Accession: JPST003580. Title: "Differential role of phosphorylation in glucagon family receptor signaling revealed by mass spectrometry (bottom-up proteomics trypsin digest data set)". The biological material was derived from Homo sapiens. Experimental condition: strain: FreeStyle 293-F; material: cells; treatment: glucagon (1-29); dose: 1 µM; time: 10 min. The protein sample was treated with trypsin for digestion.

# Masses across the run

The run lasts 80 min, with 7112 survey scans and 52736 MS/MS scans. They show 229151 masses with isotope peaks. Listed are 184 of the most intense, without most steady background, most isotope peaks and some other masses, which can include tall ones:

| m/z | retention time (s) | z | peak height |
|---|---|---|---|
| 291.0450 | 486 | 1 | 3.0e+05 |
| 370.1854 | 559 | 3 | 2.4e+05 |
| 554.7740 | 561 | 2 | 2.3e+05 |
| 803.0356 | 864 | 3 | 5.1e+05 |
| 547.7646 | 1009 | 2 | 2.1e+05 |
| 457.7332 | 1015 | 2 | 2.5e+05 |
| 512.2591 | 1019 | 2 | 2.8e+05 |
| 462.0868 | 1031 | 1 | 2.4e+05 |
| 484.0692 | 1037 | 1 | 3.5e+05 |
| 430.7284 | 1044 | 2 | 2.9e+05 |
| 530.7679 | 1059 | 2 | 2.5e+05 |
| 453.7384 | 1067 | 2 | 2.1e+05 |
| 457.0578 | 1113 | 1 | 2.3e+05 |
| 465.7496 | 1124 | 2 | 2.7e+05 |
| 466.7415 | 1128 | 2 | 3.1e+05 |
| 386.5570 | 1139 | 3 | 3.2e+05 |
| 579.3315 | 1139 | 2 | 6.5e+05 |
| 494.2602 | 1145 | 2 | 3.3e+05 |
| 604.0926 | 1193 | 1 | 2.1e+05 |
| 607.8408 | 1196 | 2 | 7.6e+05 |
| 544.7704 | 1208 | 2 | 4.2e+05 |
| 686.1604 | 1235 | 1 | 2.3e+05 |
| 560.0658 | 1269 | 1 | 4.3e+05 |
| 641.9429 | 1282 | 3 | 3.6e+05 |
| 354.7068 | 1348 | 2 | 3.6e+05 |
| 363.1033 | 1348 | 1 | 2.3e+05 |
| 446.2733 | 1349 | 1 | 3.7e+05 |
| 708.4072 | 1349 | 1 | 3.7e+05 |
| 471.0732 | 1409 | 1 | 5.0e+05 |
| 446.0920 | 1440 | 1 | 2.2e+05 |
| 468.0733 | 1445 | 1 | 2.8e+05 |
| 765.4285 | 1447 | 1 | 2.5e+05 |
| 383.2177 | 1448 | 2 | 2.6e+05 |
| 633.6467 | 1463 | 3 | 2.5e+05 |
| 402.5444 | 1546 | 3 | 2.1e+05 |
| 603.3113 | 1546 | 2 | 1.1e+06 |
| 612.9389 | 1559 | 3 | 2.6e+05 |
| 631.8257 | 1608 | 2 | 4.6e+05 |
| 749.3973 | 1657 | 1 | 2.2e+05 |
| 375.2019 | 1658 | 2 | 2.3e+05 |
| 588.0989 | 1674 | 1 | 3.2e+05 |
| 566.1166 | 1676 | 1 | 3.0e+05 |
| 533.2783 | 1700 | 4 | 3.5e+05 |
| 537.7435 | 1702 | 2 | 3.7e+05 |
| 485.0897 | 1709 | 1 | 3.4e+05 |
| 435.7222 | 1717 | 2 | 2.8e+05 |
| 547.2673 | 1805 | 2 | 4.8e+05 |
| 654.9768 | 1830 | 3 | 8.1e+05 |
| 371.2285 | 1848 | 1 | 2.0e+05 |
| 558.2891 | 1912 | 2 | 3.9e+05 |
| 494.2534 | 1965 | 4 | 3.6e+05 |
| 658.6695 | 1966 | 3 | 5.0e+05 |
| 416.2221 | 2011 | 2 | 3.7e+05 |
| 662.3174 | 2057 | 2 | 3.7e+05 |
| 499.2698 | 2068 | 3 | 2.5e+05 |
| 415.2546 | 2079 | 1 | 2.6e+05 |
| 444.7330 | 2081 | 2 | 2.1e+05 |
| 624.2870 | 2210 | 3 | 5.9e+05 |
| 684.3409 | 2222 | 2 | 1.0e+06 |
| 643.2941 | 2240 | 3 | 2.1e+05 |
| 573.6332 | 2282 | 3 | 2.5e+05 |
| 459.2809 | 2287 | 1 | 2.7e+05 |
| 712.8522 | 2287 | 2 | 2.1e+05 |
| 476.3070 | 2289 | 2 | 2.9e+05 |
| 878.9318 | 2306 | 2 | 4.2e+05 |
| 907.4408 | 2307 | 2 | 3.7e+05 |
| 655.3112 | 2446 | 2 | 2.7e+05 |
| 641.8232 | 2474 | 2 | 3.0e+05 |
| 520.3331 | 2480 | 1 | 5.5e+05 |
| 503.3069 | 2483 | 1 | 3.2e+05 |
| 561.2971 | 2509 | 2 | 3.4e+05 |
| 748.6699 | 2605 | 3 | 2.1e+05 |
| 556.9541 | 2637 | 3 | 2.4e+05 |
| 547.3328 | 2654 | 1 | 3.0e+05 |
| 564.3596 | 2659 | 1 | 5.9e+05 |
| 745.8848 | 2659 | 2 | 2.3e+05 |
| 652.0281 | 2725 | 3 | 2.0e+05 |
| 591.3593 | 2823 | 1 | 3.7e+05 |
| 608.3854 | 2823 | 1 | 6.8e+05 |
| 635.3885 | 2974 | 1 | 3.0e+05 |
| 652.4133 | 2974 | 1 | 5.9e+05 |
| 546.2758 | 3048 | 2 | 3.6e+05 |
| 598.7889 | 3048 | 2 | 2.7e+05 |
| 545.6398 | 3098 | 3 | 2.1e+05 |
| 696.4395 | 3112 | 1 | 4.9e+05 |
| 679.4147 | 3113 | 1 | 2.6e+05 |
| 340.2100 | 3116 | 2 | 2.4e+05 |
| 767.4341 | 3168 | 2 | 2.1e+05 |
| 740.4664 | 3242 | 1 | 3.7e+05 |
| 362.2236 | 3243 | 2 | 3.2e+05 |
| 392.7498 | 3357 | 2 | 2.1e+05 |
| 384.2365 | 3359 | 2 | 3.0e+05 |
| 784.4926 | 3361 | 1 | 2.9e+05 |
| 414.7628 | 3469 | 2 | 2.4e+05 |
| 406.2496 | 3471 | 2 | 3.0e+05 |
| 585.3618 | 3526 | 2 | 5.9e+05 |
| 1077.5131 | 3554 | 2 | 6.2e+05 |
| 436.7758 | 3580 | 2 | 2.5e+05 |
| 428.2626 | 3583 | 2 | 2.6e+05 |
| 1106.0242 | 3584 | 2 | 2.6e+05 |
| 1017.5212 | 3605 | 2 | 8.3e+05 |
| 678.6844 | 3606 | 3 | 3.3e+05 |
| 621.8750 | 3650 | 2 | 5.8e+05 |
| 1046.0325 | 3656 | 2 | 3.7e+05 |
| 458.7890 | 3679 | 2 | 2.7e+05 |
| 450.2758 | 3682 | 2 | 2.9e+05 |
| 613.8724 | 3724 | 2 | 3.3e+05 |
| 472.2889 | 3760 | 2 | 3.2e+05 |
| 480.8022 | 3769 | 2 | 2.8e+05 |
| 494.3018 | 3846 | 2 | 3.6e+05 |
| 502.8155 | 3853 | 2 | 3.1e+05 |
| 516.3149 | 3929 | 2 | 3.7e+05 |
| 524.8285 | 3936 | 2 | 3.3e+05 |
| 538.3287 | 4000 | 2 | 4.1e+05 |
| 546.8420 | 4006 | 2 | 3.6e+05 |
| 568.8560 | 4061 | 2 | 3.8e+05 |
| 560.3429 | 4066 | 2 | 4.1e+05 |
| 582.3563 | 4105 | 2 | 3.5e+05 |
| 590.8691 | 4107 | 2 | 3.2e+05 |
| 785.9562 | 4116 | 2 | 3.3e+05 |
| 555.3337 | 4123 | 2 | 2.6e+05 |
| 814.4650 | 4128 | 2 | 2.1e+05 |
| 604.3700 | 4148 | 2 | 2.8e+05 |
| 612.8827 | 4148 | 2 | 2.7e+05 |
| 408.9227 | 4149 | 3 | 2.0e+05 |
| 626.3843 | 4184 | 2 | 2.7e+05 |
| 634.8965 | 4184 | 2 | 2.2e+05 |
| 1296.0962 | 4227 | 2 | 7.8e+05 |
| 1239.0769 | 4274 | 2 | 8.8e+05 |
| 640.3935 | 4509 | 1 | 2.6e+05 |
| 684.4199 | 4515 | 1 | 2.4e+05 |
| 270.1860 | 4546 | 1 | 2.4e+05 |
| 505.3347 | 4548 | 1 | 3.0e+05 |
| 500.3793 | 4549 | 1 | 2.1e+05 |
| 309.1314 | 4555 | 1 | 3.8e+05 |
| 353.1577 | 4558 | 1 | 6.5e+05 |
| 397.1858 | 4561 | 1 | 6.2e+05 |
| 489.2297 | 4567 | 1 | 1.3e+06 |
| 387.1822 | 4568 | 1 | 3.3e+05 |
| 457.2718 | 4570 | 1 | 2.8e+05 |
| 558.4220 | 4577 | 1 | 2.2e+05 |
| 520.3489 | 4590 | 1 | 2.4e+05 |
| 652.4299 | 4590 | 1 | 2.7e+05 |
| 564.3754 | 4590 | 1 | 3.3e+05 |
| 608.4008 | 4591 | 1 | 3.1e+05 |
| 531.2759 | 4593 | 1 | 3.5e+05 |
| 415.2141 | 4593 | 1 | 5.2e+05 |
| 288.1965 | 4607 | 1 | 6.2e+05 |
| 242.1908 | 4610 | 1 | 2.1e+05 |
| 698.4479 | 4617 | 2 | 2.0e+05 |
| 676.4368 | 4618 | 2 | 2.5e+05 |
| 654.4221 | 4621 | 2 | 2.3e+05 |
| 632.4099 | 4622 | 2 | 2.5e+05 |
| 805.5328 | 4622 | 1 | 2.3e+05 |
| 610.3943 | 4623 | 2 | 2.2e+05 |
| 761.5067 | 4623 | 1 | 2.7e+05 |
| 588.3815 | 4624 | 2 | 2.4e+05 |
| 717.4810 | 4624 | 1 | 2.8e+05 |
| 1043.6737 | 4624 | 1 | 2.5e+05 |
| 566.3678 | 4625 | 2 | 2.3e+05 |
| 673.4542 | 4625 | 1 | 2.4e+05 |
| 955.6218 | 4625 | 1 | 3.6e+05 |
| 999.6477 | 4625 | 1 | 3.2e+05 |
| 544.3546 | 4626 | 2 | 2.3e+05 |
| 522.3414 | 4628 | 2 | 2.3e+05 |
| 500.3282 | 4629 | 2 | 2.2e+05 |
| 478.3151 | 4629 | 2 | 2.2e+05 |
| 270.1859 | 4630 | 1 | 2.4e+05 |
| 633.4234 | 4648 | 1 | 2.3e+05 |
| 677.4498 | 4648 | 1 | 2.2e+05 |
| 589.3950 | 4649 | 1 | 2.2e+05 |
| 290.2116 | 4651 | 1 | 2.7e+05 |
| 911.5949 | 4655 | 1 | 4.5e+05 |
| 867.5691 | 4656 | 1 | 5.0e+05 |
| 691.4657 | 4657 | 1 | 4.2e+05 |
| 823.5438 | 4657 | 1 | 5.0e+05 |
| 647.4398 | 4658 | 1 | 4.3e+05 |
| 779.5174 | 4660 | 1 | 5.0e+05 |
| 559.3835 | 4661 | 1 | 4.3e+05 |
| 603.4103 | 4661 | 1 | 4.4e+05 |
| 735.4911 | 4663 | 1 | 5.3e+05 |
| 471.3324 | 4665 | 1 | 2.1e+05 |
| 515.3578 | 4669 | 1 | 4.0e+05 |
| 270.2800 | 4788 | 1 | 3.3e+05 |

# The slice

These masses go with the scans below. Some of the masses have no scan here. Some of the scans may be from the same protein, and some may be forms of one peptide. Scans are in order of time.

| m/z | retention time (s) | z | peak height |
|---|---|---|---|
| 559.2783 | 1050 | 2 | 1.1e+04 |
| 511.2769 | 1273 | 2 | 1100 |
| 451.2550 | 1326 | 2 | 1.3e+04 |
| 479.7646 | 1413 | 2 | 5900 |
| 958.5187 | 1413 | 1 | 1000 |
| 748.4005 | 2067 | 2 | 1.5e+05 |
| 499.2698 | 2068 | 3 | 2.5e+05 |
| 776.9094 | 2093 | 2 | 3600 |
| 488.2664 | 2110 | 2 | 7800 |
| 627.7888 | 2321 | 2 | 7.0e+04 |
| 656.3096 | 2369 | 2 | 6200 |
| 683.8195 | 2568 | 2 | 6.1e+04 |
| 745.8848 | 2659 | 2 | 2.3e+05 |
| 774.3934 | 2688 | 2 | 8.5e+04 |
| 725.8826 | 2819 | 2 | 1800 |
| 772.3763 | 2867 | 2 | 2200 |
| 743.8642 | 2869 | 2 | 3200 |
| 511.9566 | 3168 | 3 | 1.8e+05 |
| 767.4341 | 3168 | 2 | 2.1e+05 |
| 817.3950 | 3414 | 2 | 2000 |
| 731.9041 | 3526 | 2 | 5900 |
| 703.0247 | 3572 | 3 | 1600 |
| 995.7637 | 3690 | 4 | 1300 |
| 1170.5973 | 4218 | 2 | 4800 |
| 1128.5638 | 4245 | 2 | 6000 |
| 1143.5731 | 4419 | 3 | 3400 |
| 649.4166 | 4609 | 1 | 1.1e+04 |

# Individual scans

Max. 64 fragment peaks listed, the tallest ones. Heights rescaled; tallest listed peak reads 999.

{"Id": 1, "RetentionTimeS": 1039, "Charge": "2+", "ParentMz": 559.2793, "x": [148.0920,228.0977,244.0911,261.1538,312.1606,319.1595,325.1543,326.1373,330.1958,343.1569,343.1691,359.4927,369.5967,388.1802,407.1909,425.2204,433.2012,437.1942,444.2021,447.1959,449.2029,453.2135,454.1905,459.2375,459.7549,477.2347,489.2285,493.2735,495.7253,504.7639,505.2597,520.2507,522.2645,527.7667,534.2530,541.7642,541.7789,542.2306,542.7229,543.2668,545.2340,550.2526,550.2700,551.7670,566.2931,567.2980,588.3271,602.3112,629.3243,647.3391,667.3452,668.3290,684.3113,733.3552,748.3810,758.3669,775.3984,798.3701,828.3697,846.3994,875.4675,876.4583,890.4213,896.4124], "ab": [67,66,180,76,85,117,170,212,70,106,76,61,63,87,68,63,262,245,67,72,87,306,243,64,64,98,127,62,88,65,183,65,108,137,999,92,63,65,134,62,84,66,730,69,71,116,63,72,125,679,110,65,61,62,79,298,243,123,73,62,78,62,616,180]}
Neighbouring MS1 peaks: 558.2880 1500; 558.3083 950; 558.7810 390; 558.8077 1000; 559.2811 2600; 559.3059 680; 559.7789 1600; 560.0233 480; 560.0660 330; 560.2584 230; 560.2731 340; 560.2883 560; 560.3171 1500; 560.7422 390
Ion assignments:
244.09: int DQ
319.16: y2
325.15: b3-H2O
326.14: b3-NH3
343.16: b3
433.20: y3
437.19: y7-NH3^2
453.21: b4-H2O
454.19: b4-NH3
534.25: y4
550.27: p-H2O^2
566.29: b5-H2O
629.32: y5-H2O
647.34: y5
667.35: b6-H2O
668.33: b6-NH3
758.37: y6-NH3
775.40: y6
890.42: y7
Peptide: QVDQLTND[+57.0215]K
Posterior probability: 70%
Also possible: nothing close
Source protein: Vimentin (VIM, P08670), if the peptide is right

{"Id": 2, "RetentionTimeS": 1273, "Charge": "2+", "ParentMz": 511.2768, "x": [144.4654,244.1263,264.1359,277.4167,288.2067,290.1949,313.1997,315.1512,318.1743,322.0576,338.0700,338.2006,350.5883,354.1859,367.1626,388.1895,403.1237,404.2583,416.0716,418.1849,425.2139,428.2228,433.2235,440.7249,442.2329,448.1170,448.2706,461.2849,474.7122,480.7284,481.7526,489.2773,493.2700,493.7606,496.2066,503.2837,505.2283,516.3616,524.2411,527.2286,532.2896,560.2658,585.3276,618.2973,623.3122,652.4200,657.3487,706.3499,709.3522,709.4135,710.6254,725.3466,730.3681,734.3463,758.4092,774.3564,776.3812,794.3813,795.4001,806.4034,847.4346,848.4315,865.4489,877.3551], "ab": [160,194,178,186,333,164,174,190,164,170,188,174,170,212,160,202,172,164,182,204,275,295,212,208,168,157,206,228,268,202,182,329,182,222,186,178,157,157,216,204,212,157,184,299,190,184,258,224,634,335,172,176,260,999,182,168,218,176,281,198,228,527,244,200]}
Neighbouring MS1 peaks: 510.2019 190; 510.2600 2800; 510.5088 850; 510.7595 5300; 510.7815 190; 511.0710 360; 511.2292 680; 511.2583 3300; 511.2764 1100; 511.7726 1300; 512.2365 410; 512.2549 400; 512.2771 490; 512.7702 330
Ion assignments:
288.21: y2
313.20: b2
425.21: b3-NH3
433.22: y6^2
442.23: b3
706.35: a5
709.35: y5
734.35: b5
847.43: b6
848.43: y6-NH3
865.45: y6
Peptide: [+57.0215]-VREYELR
Posterior probability: 80%
Also possible: nothing close
Source protein: Large ribosomal subunit protein uL5 (RPL11, P62913), if the peptide is right

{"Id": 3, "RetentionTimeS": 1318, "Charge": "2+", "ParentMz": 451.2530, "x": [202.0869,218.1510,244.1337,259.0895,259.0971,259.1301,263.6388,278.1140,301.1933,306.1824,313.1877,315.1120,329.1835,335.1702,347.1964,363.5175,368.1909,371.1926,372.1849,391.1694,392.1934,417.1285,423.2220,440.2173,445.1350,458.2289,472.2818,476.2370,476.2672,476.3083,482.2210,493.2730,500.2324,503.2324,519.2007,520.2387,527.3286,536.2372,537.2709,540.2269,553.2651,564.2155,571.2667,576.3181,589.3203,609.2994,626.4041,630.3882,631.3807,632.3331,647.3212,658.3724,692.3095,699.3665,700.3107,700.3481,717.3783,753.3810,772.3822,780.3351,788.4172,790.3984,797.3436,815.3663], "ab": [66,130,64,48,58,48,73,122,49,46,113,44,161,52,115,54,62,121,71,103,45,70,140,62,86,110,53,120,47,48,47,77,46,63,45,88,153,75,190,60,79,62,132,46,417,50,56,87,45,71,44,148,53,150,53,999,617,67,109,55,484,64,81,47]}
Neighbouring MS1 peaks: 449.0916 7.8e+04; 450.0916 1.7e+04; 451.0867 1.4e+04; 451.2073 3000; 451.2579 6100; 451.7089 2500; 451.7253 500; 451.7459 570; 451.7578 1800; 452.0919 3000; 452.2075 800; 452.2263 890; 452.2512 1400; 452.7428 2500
Ion assignments:
218.15: y2
313.19: b3
329.18: y3-H2O
347.20: y3
371.19: int QLE
458.23: y4-H2O
476.24: y4
589.32: y5
699.37: y6-H2O
700.35: y6-NH3
717.38: y6
788.42: y7
Peptide: LAQLEEAK
Posterior probability: 99%
Also possible: nothing close
Source protein: ATP synthase peripheral stalk subunit b, mitochondrial (ATP5PB, P24539)

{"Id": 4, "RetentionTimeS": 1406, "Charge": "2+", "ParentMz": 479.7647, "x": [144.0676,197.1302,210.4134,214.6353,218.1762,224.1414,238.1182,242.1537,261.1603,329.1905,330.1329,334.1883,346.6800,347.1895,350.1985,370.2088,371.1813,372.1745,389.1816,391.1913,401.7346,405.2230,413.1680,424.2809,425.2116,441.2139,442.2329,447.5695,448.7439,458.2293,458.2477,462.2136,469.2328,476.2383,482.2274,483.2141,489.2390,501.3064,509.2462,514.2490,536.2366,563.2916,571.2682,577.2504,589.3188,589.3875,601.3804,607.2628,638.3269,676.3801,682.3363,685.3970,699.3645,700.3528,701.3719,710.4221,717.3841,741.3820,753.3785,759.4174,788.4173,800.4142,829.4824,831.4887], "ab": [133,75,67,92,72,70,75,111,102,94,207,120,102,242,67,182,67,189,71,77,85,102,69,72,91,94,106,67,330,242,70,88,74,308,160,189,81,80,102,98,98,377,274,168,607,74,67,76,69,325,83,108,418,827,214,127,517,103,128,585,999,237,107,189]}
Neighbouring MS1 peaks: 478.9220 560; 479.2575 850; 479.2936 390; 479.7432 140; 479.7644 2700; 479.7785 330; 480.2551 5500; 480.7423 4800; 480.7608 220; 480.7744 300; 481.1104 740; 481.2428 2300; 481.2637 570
Relative to scan 3, the neutral mass is about 57.02 Da heavier. Shared peaks include that scan's y3, y4, y5, y6 and y7. Moved by the same mass: scan 3's b3 to 370.21.
Ion assignments:
224.14: b2-H2O
242.15: b2
330.13: int EEA
347.19: y3
370.21: b3
442.23: int AQLE
458.23: y4-H2O
476.24: y4
589.32: y5
699.36: y6-H2O
700.35: y6-NH3
717.38: y6
741.38: b6
788.42: y7
Peptide: [+57.0215]-LAQLEEAK
Posterior probability: 85%
Also possible: nothing close
Source protein: ATP synthase peripheral stalk subunit b, mitochondrial (ATP5PB, P24539)

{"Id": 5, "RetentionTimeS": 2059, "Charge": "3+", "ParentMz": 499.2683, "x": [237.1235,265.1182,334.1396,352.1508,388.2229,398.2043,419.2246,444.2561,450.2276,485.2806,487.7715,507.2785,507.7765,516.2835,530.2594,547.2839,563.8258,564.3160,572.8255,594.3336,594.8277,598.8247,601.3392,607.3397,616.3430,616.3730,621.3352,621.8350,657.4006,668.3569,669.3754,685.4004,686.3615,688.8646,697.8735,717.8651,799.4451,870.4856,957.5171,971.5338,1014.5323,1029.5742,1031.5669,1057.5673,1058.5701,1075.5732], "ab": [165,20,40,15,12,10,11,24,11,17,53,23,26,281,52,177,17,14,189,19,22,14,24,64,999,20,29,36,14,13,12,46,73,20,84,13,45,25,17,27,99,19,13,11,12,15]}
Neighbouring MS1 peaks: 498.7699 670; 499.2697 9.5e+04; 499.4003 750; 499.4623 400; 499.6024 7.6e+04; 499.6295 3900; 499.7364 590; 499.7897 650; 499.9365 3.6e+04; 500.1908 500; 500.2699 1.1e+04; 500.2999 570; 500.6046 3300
Ion assignments:
237.12: a2
265.12: b2
334.14: b3-H2O
352.15: b3
444.26: y8^2
450.23: y4
487.77: y9^2
507.28: y10-H2O^2
507.78: y10-H2O^2 13C
516.28: y10^2
530.26: y5-NH3
547.28: y5
563.83: y11-H2O^2
564.32: y11-NH3^2
572.83: y11^2
607.34: y12-H2O^2
616.34: y12^2
686.36: y6-NH3
688.86: y13-H2O^2
697.87: y13^2
799.45: y7-NH3
870.49: y8-NH3
957.52: y9-NH3
1014.53: y10-NH3
1031.57: y10
Peptide: TYSLGSALRPSTSR
Posterior probability: 99%
Also possible: nothing close
Source protein: Vimentin (VIM, P08670)

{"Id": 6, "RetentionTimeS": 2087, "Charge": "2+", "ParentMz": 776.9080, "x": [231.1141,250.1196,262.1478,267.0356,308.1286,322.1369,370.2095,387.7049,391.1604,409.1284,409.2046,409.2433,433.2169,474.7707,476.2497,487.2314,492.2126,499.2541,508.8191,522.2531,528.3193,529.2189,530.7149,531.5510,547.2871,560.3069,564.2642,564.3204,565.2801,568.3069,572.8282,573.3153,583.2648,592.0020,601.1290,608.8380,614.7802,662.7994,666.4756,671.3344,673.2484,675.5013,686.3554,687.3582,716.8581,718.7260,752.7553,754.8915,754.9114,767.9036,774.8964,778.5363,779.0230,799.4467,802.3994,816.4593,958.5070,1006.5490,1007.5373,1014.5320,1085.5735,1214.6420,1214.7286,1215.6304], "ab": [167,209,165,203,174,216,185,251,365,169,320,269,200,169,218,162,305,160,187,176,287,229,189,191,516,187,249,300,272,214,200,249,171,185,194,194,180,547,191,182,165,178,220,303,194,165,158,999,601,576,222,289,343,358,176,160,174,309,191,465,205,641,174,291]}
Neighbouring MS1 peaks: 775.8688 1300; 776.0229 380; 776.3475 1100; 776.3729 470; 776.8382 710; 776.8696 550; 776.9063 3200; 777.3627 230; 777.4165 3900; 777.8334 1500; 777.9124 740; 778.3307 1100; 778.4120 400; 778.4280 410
Ion assignments:
262.15: y2
322.14: b2
391.16: b3-H2O
522.25: b4
547.29: y5
564.32: y11-NH3^2
572.83: y11^2
686.36: y6-NH3
767.90: p-H2O^2
799.45: y7-NH3
816.46: y7
1006.55: b9
1014.53: y10-NH3
1085.57: b10-H2O
1214.64: y12-NH3
Peptide: [+57.0215]-TYSLGSALRPSTSR
Posterior probability: 35%
Also possible: nothing close
Source protein: Vimentin (VIM, P08670), if the peptide is right

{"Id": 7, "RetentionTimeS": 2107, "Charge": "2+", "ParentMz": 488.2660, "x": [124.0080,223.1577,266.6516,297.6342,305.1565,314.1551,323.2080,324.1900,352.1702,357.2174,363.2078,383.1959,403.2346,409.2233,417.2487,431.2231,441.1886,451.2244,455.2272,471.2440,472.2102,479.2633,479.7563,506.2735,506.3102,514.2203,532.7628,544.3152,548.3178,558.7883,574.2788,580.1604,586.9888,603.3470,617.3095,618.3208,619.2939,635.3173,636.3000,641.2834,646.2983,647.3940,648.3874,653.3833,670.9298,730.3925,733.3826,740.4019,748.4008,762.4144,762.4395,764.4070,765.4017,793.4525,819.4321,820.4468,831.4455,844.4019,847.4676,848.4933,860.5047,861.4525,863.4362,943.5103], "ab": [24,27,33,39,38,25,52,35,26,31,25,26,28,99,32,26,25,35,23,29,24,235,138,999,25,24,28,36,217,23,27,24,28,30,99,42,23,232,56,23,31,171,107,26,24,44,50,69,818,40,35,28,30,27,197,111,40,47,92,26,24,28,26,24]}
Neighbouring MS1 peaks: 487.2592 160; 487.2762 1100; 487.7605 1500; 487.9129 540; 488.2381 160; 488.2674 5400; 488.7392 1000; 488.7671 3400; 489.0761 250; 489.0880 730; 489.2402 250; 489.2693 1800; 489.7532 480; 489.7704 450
Ion assignments:
323.21: b3-H2O
324.19: b3-NH3
409.22: y3
479.26: p-H2O^2
479.76: p-NH3^2
506.27: y4
617.31: y5-H2O
635.32: y5
730.39: y6-H2O
748.40: y6
847.47: y7
Peptide: QVLEPSFR
Posterior probability: 90%
Also possible: nothing close
Source protein: Elongation factor 1-gamma (EEF1G, P26641)

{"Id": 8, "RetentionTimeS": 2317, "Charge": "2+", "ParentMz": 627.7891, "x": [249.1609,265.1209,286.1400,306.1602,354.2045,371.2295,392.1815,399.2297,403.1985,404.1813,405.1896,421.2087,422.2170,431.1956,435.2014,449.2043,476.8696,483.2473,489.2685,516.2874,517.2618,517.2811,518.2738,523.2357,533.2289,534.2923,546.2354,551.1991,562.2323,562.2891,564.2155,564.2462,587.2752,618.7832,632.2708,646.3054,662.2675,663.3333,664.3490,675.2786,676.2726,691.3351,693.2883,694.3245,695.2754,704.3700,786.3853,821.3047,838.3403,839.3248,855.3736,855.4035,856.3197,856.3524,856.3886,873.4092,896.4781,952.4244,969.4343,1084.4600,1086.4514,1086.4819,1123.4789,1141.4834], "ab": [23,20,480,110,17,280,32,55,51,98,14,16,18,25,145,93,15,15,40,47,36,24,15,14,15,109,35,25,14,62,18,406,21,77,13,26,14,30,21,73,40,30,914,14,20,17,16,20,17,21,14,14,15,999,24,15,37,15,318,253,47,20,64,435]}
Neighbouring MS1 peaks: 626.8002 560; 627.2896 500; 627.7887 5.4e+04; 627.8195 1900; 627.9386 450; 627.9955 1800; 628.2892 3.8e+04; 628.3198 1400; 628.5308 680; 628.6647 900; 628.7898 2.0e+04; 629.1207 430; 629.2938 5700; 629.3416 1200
Ion assignments:
286.14: b3
306.16: y2
371.23: a4
392.18: int DLY
399.23: b4
435.20: y3
449.20: int GDLY
534.29: a5
546.24: y4-H2O
551.20: int YEEE
562.29: b5
564.25: y4
618.78: p-H2O^2
663.33: a6
675.28: y5-H2O
691.34: b6
693.29: y5
838.34: y6-H2O
839.32: y6-NH3
856.35: y6
969.43: y7
1084.46: y8
1123.48: y9-H2O
1141.48: y9
Peptide: LGDLYEEEMR
Posterior probability: 99%
Also possible: nothing close
Source protein: Vimentin (VIM, P08670)

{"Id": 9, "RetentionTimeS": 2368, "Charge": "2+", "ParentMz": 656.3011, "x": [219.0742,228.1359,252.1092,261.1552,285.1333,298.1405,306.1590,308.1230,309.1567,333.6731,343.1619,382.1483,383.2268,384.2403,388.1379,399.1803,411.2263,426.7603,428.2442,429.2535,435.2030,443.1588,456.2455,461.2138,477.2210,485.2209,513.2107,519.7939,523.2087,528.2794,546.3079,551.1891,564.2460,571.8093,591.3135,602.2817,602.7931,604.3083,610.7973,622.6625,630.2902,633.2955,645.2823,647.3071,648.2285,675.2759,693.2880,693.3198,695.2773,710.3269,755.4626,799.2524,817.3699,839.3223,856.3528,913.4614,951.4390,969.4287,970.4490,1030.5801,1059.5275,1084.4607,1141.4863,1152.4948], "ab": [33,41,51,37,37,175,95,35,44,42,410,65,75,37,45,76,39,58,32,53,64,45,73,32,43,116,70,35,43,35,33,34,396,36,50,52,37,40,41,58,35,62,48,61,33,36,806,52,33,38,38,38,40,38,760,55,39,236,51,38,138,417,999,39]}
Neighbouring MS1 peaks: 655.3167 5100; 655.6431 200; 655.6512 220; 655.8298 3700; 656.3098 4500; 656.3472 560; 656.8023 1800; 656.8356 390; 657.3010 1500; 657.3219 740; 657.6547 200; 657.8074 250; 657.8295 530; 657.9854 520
Compared with scan 8, this peptide measures about 57.02 Da heavier. Shared peaks include scan 8's y2, y3, y4, y5, y6, y7, y8 and y9. Moved by the same mass: that scan's b3 to 343.16, b4 to 456.25.
Ion assignments:
228.14: b2
306.16: y2
343.16: b3
388.14: int EEE
435.20: y3
456.25: b4
485.22: y7^2
564.25: y4
675.28: y5-H2O
693.29: y5
839.32: y6-NH3
856.35: y6
969.43: y7
1084.46: y8
1141.49: y9
Peptide: [+57.0215]-LGDLYEEEMR
Posterior probability: 80%
Also possible: nothing close
Source protein: Vimentin (VIM, P08670), if the peptide is right

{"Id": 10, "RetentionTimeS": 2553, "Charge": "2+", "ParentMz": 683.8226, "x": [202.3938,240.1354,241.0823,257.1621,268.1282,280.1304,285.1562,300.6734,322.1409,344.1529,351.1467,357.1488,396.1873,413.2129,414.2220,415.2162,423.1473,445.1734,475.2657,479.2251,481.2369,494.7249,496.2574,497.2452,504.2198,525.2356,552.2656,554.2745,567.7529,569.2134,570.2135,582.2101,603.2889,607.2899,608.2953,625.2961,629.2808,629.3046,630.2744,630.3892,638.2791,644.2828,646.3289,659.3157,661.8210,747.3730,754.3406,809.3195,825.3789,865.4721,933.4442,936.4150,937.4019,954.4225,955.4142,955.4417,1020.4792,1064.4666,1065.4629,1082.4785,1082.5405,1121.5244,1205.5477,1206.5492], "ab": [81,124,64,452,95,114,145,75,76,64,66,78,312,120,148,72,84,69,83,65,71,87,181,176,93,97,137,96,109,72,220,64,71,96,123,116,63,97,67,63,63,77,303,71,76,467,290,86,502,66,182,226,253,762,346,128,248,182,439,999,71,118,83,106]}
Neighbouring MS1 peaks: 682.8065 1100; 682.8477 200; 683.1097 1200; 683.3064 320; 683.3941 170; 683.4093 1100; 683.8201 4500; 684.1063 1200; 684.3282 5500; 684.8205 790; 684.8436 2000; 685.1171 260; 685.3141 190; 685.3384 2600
Ion assignments:
257.16: a2
268.13: b2-NH3
285.16: b2
396.19: b3-NH3
413.21: b3
445.17: int EEW
479.23: y3-NH3
496.26: y3
525.24: b4-NH3
607.29: y4-H2O
625.30: y4
754.34: y5
825.38: y6
936.42: y7-H2O
937.40: y7-NH3
954.42: y7
1064.47: y8-H2O
1065.46: y8-NH3
1082.48: y8
Peptide: [+57.0215]-NLQEAEEWYK
Posterior probability: 40%
Also possible: nothing close
Source protein: Vimentin (VIM, P08670) (or a close relative), if the peptide is right

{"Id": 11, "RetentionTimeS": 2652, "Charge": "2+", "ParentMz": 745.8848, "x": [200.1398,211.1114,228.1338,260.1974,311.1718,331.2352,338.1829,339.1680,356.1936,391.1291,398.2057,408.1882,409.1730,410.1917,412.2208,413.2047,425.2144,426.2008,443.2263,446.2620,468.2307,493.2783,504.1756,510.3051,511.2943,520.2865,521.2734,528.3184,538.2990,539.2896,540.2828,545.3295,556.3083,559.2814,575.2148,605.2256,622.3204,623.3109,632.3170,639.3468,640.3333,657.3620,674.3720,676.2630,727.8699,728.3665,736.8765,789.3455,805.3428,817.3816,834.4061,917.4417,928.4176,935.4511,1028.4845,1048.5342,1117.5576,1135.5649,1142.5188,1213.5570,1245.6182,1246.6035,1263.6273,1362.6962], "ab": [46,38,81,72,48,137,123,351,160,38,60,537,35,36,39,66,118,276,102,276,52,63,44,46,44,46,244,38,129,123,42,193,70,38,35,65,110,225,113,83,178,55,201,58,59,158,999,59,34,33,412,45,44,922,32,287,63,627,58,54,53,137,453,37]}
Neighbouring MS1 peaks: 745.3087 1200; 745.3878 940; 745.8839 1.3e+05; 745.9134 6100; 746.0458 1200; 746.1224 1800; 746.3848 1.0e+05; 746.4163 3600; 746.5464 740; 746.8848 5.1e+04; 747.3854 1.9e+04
Ion assignments:
200.14: a2
211.11: b2-NH3
228.13: b2
260.20: y2
331.24: y3
338.18: b3-H2O
339.17: b3-NH3
356.19: b3
391.13: int TC[+57.0215]E
425.21: b4-H2O
426.20: b4-NH3
443.23: b4
446.26: y4
468.23: y8^2
504.18: int C[+57.0215]EVD
528.32: a5
538.30: b5-H2O
539.29: b5-NH3
545.33: y5
556.31: b5
559.28: y10-H2O^2
623.31: y11-H2O^2
632.32: y11^2
639.35: b6-H2O
640.33: b6-NH3
657.36: b6
674.37: y6
736.88: p-H2O^2
817.38: b7
834.41: y7
917.44: y8-H2O
928.42: b8-H2O
935.45: y8
1028.48: b9-NH3
1048.53: y9
1117.56: y10-H2O
1135.56: y10
1142.52: b10-H2O
1213.56: b11-H2O
1245.62: y11-H2O
1246.60: y11-NH3
1263.63: y11
1362.70: y12
Peptide: QVQSLTC[+57.0215]EVDALK
Posterior probability: 99%
Also possible: nothing close
Source protein: Vimentin (VIM, P08670)

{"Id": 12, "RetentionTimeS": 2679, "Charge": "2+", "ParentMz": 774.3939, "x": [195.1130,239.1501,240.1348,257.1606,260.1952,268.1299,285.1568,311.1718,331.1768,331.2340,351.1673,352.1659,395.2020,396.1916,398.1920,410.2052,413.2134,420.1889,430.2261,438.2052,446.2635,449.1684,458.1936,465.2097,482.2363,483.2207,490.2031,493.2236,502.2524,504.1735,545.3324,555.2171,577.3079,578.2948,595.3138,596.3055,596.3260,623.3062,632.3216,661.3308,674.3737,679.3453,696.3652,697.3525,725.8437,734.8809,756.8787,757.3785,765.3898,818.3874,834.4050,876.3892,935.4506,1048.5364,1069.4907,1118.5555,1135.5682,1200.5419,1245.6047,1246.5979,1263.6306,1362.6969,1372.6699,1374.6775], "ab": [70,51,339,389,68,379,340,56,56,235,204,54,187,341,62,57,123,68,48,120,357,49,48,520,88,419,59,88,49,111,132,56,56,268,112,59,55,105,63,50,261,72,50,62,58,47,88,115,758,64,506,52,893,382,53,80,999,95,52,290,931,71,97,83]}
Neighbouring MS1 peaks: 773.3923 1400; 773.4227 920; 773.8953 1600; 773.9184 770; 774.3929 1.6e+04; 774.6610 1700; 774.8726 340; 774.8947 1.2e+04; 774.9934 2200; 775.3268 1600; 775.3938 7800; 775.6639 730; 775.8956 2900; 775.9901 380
Ion assignments: none made
Peptide: unknown

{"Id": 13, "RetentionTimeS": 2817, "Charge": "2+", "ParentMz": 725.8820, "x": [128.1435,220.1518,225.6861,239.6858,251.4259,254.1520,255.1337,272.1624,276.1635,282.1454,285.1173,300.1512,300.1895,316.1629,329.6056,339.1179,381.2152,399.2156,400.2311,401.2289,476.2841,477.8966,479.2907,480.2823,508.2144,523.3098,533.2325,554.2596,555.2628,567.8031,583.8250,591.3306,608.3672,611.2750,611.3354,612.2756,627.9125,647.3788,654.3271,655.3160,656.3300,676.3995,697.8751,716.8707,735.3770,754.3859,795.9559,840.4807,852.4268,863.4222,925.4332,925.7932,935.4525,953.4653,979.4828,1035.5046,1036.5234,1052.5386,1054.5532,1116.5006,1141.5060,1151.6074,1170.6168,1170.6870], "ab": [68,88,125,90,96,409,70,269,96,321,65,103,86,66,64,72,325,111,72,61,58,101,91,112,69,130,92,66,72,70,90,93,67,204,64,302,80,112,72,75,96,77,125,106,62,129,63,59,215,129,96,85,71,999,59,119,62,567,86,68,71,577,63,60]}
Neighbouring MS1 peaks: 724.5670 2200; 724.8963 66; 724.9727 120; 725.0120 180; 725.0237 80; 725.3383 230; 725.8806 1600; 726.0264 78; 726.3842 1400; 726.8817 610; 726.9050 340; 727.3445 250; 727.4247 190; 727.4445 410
Ion assignments:
272.16: a2
276.16: y2
282.15: b2-H2O
300.15: b2
300.19: int VVT
381.22: b3-H2O
480.28: b4-H2O
554.26: y4
567.80: y10-NH3^2
611.28: y5
716.87: p-H2O^2
840.48: b7
852.43: y7
935.45: y8-H2O
953.47: y8
1035.50: y9-NH3
1052.54: y9
1151.61: y10
Peptide: E[+57.0215]LVVTQLGYDTR
Posterior probability: 25%
Also possible: [+57.0215]-ELVVTQLGYDTR (20%)
Source protein: ATP-dependent 6-phosphofructokinase, platelet type (PFKP, Q01813), if the peptide is right

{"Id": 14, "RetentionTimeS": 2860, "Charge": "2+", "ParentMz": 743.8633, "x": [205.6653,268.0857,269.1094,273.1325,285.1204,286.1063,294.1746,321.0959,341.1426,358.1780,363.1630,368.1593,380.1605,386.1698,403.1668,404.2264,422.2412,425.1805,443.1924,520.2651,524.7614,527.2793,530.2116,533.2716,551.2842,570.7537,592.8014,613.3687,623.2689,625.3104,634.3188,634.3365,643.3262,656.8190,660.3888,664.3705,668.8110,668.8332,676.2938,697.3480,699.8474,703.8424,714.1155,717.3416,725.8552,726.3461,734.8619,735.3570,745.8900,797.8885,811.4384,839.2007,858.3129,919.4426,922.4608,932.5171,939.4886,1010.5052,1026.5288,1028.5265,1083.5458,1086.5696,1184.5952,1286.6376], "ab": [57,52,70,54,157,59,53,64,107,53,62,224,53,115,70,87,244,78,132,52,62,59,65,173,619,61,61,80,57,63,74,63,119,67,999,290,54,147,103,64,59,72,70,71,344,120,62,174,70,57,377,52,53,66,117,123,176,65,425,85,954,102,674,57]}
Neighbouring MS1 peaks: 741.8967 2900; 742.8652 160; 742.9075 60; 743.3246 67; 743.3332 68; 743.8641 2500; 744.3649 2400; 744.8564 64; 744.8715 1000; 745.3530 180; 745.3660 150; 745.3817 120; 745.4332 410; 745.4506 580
Ion assignments:
285.12: b4-H2O
386.17: b5-H2O
422.24: y3
443.19: b6-H2O
533.27: y4-H2O
551.28: y4
592.80: y10^2
634.32: y11-H2O^2
643.33: y11^2
664.37: y5
676.29: b8
734.86: p-H2O^2
735.36: p-NH3^2
811.44: y6
922.46: y7-NH3
939.49: y7
1026.53: y8
1083.55: y9
1184.60: y10
Peptide: GGSTTGSQFLEQFK
Posterior probability: 99%
Also possible: nothing close
Source protein: Ubiquitin-associated protein 2-like (UBAP2L, Q14157)

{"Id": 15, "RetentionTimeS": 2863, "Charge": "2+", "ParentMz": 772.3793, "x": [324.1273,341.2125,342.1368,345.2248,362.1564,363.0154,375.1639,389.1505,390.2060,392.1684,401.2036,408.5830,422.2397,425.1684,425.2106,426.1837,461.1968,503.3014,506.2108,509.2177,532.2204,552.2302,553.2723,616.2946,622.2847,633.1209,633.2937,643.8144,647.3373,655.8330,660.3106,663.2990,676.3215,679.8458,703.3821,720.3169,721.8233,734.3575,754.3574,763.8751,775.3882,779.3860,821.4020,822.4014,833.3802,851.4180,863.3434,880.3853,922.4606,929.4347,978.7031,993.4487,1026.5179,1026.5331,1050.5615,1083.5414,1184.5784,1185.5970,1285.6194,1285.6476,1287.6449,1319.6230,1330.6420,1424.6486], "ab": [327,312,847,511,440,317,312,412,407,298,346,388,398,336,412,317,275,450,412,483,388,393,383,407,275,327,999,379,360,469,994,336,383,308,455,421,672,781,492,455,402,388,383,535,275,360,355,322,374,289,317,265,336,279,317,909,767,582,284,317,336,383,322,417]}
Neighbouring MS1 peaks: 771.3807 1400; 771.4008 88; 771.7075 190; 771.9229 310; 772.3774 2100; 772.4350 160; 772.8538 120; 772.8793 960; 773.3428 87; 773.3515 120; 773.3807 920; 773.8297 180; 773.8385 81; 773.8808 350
Compared with scan 14, this peptide measures about 57.03 Da heavier. Recurring here: that scan's y3, y8, y9 and y10.
Ion assignments:
342.14: b4-H2O
422.24: y3
461.20: b5
647.34: y5-NH3
863.34: b9-NH3
880.39: b9
922.46: y7-NH3
993.45: b10
1026.52: y8
1083.54: y9
1184.58: y10
1285.65: y11
Peptide: [+57.0215]-GGSTTGSQFLEQFK
Posterior probability: 70%
Also possible: nothing close
Source protein: Ubiquitin-associated protein 2-like (UBAP2L, Q14157), if the peptide is right

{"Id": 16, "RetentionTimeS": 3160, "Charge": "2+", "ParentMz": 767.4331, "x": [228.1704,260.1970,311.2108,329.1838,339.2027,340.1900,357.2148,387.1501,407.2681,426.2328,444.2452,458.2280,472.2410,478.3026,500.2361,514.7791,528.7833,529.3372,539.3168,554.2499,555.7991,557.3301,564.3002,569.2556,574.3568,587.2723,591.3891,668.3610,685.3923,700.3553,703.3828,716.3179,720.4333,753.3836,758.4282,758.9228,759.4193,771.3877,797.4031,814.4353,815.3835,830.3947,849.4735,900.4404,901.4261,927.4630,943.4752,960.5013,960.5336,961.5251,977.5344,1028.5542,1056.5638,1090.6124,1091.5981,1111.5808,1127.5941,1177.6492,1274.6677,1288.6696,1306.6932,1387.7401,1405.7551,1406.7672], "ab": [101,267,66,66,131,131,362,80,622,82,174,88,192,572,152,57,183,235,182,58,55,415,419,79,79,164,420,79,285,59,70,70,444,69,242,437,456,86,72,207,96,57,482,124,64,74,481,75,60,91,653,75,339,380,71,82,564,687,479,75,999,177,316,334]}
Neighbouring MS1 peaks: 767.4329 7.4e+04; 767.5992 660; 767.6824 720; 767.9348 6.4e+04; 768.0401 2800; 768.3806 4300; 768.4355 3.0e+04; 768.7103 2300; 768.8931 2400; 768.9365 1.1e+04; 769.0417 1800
Ion assignments:
228.17: b2
260.20: y2
329.18: int SLQ
339.20: b3-H2O
340.19: b3-NH3
357.21: b3
387.15: int QEE
407.27: y3
426.23: b4-H2O
444.25: b4
458.23: int ESLQ
472.24: b8^2
478.30: y4
500.24: int LQEE
528.78: b9^2
529.34: a5
539.32: b5-H2O
557.33: b5
564.30: b10^2
574.36: y5-NH3
591.39: y5
668.36: b6-NH3
685.39: b6
703.38: y12^2
720.43: y6
758.43: p-H2O^2
758.92: p-NH3^2
759.42: p-NH3^2 13C
797.40: b7-NH3
814.44: b7
849.47: y7
943.48: b8
960.50: y8-NH3
977.53: y8
1056.56: b9
1090.61: y9
1127.59: b10
1177.65: y10
1274.67: b11
1288.67: y11-H2O
1306.69: y11
1387.74: b12
1405.76: y12
1406.77: y12 13C
Peptide: KVESLQEEIAFLK
Posterior probability: 99%
Also possible: nothing close
Source protein: Vimentin (VIM, P08670)

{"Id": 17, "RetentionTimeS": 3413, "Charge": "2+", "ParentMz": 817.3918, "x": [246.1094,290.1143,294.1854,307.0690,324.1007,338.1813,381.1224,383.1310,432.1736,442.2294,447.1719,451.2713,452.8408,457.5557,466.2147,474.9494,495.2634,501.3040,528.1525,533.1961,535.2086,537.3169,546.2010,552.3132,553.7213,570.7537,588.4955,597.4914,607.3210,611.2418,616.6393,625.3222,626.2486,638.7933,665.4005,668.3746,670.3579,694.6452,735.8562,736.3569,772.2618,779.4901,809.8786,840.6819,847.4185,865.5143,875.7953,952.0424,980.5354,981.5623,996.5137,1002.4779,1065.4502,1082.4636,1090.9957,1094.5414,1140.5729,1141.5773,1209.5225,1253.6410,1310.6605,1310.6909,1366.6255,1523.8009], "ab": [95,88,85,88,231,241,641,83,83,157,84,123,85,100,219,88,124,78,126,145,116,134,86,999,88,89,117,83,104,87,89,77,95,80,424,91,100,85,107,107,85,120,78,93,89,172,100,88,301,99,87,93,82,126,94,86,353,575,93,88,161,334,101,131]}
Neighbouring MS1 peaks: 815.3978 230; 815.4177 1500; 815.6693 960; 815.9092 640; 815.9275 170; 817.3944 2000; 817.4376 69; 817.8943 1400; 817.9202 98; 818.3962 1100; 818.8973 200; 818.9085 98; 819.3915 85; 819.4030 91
Ion assignments:
324.10: b2
338.18: y2
381.12: b3
451.27: y3
552.31: y4
665.40: y5
735.86: y12^2
736.36: y12^2 13C
865.51: y7
980.54: y8
1082.46: b9
1140.57: y9
1253.64: y10
1310.69: y11
Peptide: YC[+57.0215]GLC[+57.0215]DSIITIYR
Posterior probability: 99%
Also possible: nothing close
Source protein: Mitochondrial carrier homolog 2 (MTCH2, Q9Y6C9)

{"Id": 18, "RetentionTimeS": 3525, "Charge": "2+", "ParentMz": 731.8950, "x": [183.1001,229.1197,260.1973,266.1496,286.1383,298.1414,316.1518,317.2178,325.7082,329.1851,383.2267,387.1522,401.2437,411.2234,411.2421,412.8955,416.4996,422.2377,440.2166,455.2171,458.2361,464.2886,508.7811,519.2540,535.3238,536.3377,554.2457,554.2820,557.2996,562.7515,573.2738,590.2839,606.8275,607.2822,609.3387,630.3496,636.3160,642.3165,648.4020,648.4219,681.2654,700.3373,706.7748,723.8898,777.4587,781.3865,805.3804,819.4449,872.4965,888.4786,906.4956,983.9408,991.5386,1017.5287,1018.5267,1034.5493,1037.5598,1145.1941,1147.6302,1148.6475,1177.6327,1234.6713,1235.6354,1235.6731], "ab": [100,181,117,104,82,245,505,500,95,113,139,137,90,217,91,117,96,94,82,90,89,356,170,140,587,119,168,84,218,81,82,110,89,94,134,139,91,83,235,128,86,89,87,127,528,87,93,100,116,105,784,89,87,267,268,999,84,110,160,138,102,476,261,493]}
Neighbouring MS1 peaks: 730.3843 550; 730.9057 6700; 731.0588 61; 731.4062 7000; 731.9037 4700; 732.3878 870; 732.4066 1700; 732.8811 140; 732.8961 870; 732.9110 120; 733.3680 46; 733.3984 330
Ion assignments: none made
Peptide: no peptide assigned

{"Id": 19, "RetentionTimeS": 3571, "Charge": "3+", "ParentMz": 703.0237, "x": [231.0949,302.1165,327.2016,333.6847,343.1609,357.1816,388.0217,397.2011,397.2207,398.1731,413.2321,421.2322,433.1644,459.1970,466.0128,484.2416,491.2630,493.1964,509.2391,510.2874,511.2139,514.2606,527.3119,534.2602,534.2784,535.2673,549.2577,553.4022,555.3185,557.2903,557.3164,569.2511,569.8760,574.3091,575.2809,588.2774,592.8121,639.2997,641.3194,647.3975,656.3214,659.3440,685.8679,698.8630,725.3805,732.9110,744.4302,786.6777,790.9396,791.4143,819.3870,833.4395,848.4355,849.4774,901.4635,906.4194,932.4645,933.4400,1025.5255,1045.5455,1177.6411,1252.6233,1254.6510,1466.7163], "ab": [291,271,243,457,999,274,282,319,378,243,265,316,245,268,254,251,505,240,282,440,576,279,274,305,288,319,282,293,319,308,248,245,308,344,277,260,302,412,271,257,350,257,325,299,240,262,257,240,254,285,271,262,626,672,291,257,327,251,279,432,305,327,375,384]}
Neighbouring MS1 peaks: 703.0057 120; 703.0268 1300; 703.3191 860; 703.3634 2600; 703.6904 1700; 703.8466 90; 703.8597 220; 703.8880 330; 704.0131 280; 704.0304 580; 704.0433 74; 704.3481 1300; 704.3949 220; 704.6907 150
Ion assignments:
397.20: y3
511.21: b5-NH3
534.26: y4
641.32: b6
1252.62: y11
1466.72: y13
Peptide: [+57.0215]-GADLNLVDSLGYNALHYSK
Posterior probability: 25%
Also possible: GAD[+57.0215]LNLVDSLGYNALHYSK (10%)
Source protein: Ankycorbin (RAI14, Q9P0K7), if the peptide is right

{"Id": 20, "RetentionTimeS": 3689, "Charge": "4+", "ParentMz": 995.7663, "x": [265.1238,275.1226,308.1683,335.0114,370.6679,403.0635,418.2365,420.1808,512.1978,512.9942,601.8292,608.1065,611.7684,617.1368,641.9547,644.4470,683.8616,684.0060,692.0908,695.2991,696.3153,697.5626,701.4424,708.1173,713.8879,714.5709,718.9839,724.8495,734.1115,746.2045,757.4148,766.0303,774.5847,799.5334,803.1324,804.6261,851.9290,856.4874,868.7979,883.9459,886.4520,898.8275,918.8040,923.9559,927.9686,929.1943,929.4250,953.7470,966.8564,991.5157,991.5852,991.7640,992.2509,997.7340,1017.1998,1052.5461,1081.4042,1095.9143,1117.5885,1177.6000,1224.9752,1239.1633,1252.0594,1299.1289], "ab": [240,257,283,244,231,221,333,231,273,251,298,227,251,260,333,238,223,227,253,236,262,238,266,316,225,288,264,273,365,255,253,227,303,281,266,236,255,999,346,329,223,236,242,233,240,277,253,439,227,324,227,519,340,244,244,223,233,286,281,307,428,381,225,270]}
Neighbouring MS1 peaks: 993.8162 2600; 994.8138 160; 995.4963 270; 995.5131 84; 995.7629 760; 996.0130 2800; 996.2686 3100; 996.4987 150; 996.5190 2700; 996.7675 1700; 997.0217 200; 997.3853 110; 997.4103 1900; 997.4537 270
Ion assignments: none made
Peptide: no reliable match

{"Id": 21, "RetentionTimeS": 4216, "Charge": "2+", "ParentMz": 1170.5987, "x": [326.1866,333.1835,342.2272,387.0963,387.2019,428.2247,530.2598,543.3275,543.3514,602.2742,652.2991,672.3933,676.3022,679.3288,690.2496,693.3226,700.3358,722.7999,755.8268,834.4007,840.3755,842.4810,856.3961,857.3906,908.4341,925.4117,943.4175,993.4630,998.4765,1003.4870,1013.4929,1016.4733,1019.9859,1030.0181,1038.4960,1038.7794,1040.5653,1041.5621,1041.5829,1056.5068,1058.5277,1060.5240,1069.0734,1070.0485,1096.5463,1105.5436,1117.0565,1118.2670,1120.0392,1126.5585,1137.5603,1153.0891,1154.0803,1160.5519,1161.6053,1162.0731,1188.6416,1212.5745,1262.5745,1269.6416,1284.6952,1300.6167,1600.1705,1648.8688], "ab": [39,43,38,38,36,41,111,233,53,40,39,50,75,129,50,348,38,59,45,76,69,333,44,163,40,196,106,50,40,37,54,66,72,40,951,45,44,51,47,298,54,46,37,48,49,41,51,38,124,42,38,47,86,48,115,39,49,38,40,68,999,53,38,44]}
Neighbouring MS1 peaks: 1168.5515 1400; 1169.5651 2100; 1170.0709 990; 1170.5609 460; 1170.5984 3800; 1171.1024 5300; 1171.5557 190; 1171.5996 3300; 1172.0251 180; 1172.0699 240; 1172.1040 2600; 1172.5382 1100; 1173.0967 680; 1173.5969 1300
Ion assignments:
333.18: y3
530.26: b4
543.33: y5
652.30: int PLDYY
693.32: b5
842.48: y8
856.40: b6
925.41: b7-H2O
943.42: b7
1038.50: b8-H2O
1040.57: y10
1041.56: y10 13C
1056.51: b8
1161.61: p-H2O^2
1162.07: p-NH3^2
1284.70: y12
1300.62: b10
Peptide: [+57.0215]-FPLDYYSIPFPTPTTPLTGR
Posterior probability: 35%
Also possible: nothing close
Source protein: Ubiquitin-associated protein 2-like (UBAP2L, Q14157), if the peptide is right

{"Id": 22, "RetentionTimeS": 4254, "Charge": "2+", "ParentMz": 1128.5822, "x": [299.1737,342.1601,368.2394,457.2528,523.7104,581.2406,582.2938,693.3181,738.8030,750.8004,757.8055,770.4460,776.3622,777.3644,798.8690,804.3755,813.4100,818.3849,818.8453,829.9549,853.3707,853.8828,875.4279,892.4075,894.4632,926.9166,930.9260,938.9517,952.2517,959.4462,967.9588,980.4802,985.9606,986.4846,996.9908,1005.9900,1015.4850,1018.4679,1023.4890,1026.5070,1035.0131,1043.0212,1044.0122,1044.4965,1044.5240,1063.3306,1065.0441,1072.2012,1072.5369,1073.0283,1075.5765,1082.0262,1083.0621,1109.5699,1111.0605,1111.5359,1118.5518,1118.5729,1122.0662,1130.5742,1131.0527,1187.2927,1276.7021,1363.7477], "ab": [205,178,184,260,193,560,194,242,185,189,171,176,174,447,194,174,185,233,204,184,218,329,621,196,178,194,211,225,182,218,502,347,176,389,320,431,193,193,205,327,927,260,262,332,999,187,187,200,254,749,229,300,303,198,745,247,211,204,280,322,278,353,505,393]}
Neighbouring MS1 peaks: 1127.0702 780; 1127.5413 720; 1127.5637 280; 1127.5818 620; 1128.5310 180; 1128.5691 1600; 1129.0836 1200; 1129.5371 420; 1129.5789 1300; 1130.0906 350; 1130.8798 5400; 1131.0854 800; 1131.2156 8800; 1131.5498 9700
Ion assignments:
457.25: y3
693.32: b5
776.36: b6-H2O
829.95: y15-H2O^2
875.43: b7-H2O
894.46: y7-H2O
980.48: b8
1276.70: y11
1363.75: y12
Peptide: [+57.0215]-FPDYLTVSPPIGDLQVFYK
Posterior probability: 35%
Also possible: nothing close
Source protein: Arginine--tRNA ligase, cytoplasmic (RARS1, P54136), if the peptide is right

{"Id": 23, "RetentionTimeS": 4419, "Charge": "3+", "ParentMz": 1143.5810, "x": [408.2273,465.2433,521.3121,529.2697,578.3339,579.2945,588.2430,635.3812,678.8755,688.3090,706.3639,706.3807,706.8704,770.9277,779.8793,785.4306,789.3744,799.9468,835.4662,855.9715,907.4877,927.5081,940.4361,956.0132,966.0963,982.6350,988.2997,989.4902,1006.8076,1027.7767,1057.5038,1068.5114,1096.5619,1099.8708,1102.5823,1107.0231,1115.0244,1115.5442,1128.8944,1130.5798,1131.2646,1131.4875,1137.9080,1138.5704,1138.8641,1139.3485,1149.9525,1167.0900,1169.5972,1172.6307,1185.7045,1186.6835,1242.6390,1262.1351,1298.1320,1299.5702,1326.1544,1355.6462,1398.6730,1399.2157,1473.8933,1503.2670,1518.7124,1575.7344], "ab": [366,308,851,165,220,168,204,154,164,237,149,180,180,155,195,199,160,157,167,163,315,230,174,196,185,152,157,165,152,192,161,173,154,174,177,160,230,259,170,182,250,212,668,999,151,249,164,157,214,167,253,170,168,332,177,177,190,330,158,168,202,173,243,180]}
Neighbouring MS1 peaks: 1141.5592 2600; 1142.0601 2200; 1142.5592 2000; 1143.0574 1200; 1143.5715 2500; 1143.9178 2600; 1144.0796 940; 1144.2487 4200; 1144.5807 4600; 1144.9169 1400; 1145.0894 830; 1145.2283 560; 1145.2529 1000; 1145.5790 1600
Ion assignments:
408.23: y3
521.31: y4
907.49: y8
927.51: b18^2
956.01: b19^2
1057.50: y18-H2O^2
1096.56: b11-NH3
1130.58: b21^2
1137.91: p-NH3^3
1169.60: y10
1326.15: b24^2
1355.65: y11
1503.27: y27^2
1518.71: y12
1575.73: y13
Peptide: KPPTFGDASVIALELLNSGYE[+57.0215]FDEGSIIFNK
Posterior probability: 30%
Also possible: nothing close
Source protein: ATP synthase F(1) complex subunit gamma, mitochondrial (ATP5F1C, P36542), if the peptide is right

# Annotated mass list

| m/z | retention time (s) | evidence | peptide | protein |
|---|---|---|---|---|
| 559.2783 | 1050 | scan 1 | QVDQLTND[+57.0215]K (uncertain) | VIM, if the peptide is right |
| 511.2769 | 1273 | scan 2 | [+57.0215]-VREYELR (uncertain) | RPL11, if the peptide is right |
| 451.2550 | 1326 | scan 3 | LAQLEEAK | ATP5PB |
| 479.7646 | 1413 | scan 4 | [+57.0215]-LAQLEEAK | ATP5PB |
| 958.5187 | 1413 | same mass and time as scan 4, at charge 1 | [+57.0215]-LAQLEEAK | ATP5PB |
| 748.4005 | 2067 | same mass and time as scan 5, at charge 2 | TYSLGSALRPSTSR | VIM |
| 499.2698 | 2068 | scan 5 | TYSLGSALRPSTSR | VIM |
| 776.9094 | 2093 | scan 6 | [+57.0215]-TYSLGSALRPSTSR (only a guess) | VIM, if the peptide is right |
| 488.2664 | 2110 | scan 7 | QVLEPSFR | EEF1G |
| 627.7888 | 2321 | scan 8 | LGDLYEEEMR | VIM |
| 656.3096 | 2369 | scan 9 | [+57.0215]-LGDLYEEEMR (uncertain) | VIM, if the peptide is right |
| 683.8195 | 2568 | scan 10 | [+57.0215]-NLQEAEEWYK (only a guess) | VIM (or a close relative), if the peptide is right |
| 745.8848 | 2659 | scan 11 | QVQSLTC[+57.0215]EVDALK | VIM |
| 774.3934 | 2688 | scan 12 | not assigned | - |
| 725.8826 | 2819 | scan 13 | E[+57.0215]LVVTQLGYDTR (only a guess) | PFKP, if the peptide is right |
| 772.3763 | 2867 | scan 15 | [+57.0215]-GGSTTGSQFLEQFK (uncertain) | UBAP2L, if the peptide is right |
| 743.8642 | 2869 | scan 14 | GGSTTGSQFLEQFK | UBAP2L |
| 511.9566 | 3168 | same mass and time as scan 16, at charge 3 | KVESLQEEIAFLK | VIM |
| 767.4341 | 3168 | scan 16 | KVESLQEEIAFLK | VIM |
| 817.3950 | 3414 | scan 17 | YC[+57.0215]GLC[+57.0215]DSIITIYR | MTCH2 |
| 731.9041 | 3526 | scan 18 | not assigned | - |
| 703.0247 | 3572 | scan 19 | [+57.0215]-GADLNLVDSLGYNALHYSK (only a guess) | RAI14, if the peptide is right |
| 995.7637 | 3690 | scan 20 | not assigned | - |
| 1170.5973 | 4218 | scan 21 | [+57.0215]-FPLDYYSIPFPTPTTPLTGR (only a guess) | UBAP2L, if the peptide is right |
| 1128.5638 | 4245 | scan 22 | [+57.0215]-FPDYLTVSPPIGDLQVFYK (only a guess) | RARS1, if the peptide is right |
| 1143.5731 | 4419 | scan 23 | KPPTFGDASVIALELLNSGYE[+57.0215]FDEGSIIFNK (only a guess) | ATP5F1C, if the peptide is right |
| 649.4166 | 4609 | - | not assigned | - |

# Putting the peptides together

- Scans 5, 8, 11 and 16: 4 peptides of Vimentin (VIM, P08670). These scans cover residues 37-50, 146-155, 223-235 and 322-334 of its 466 residues. Scans 1, 6, 9 and 10 may belong here too.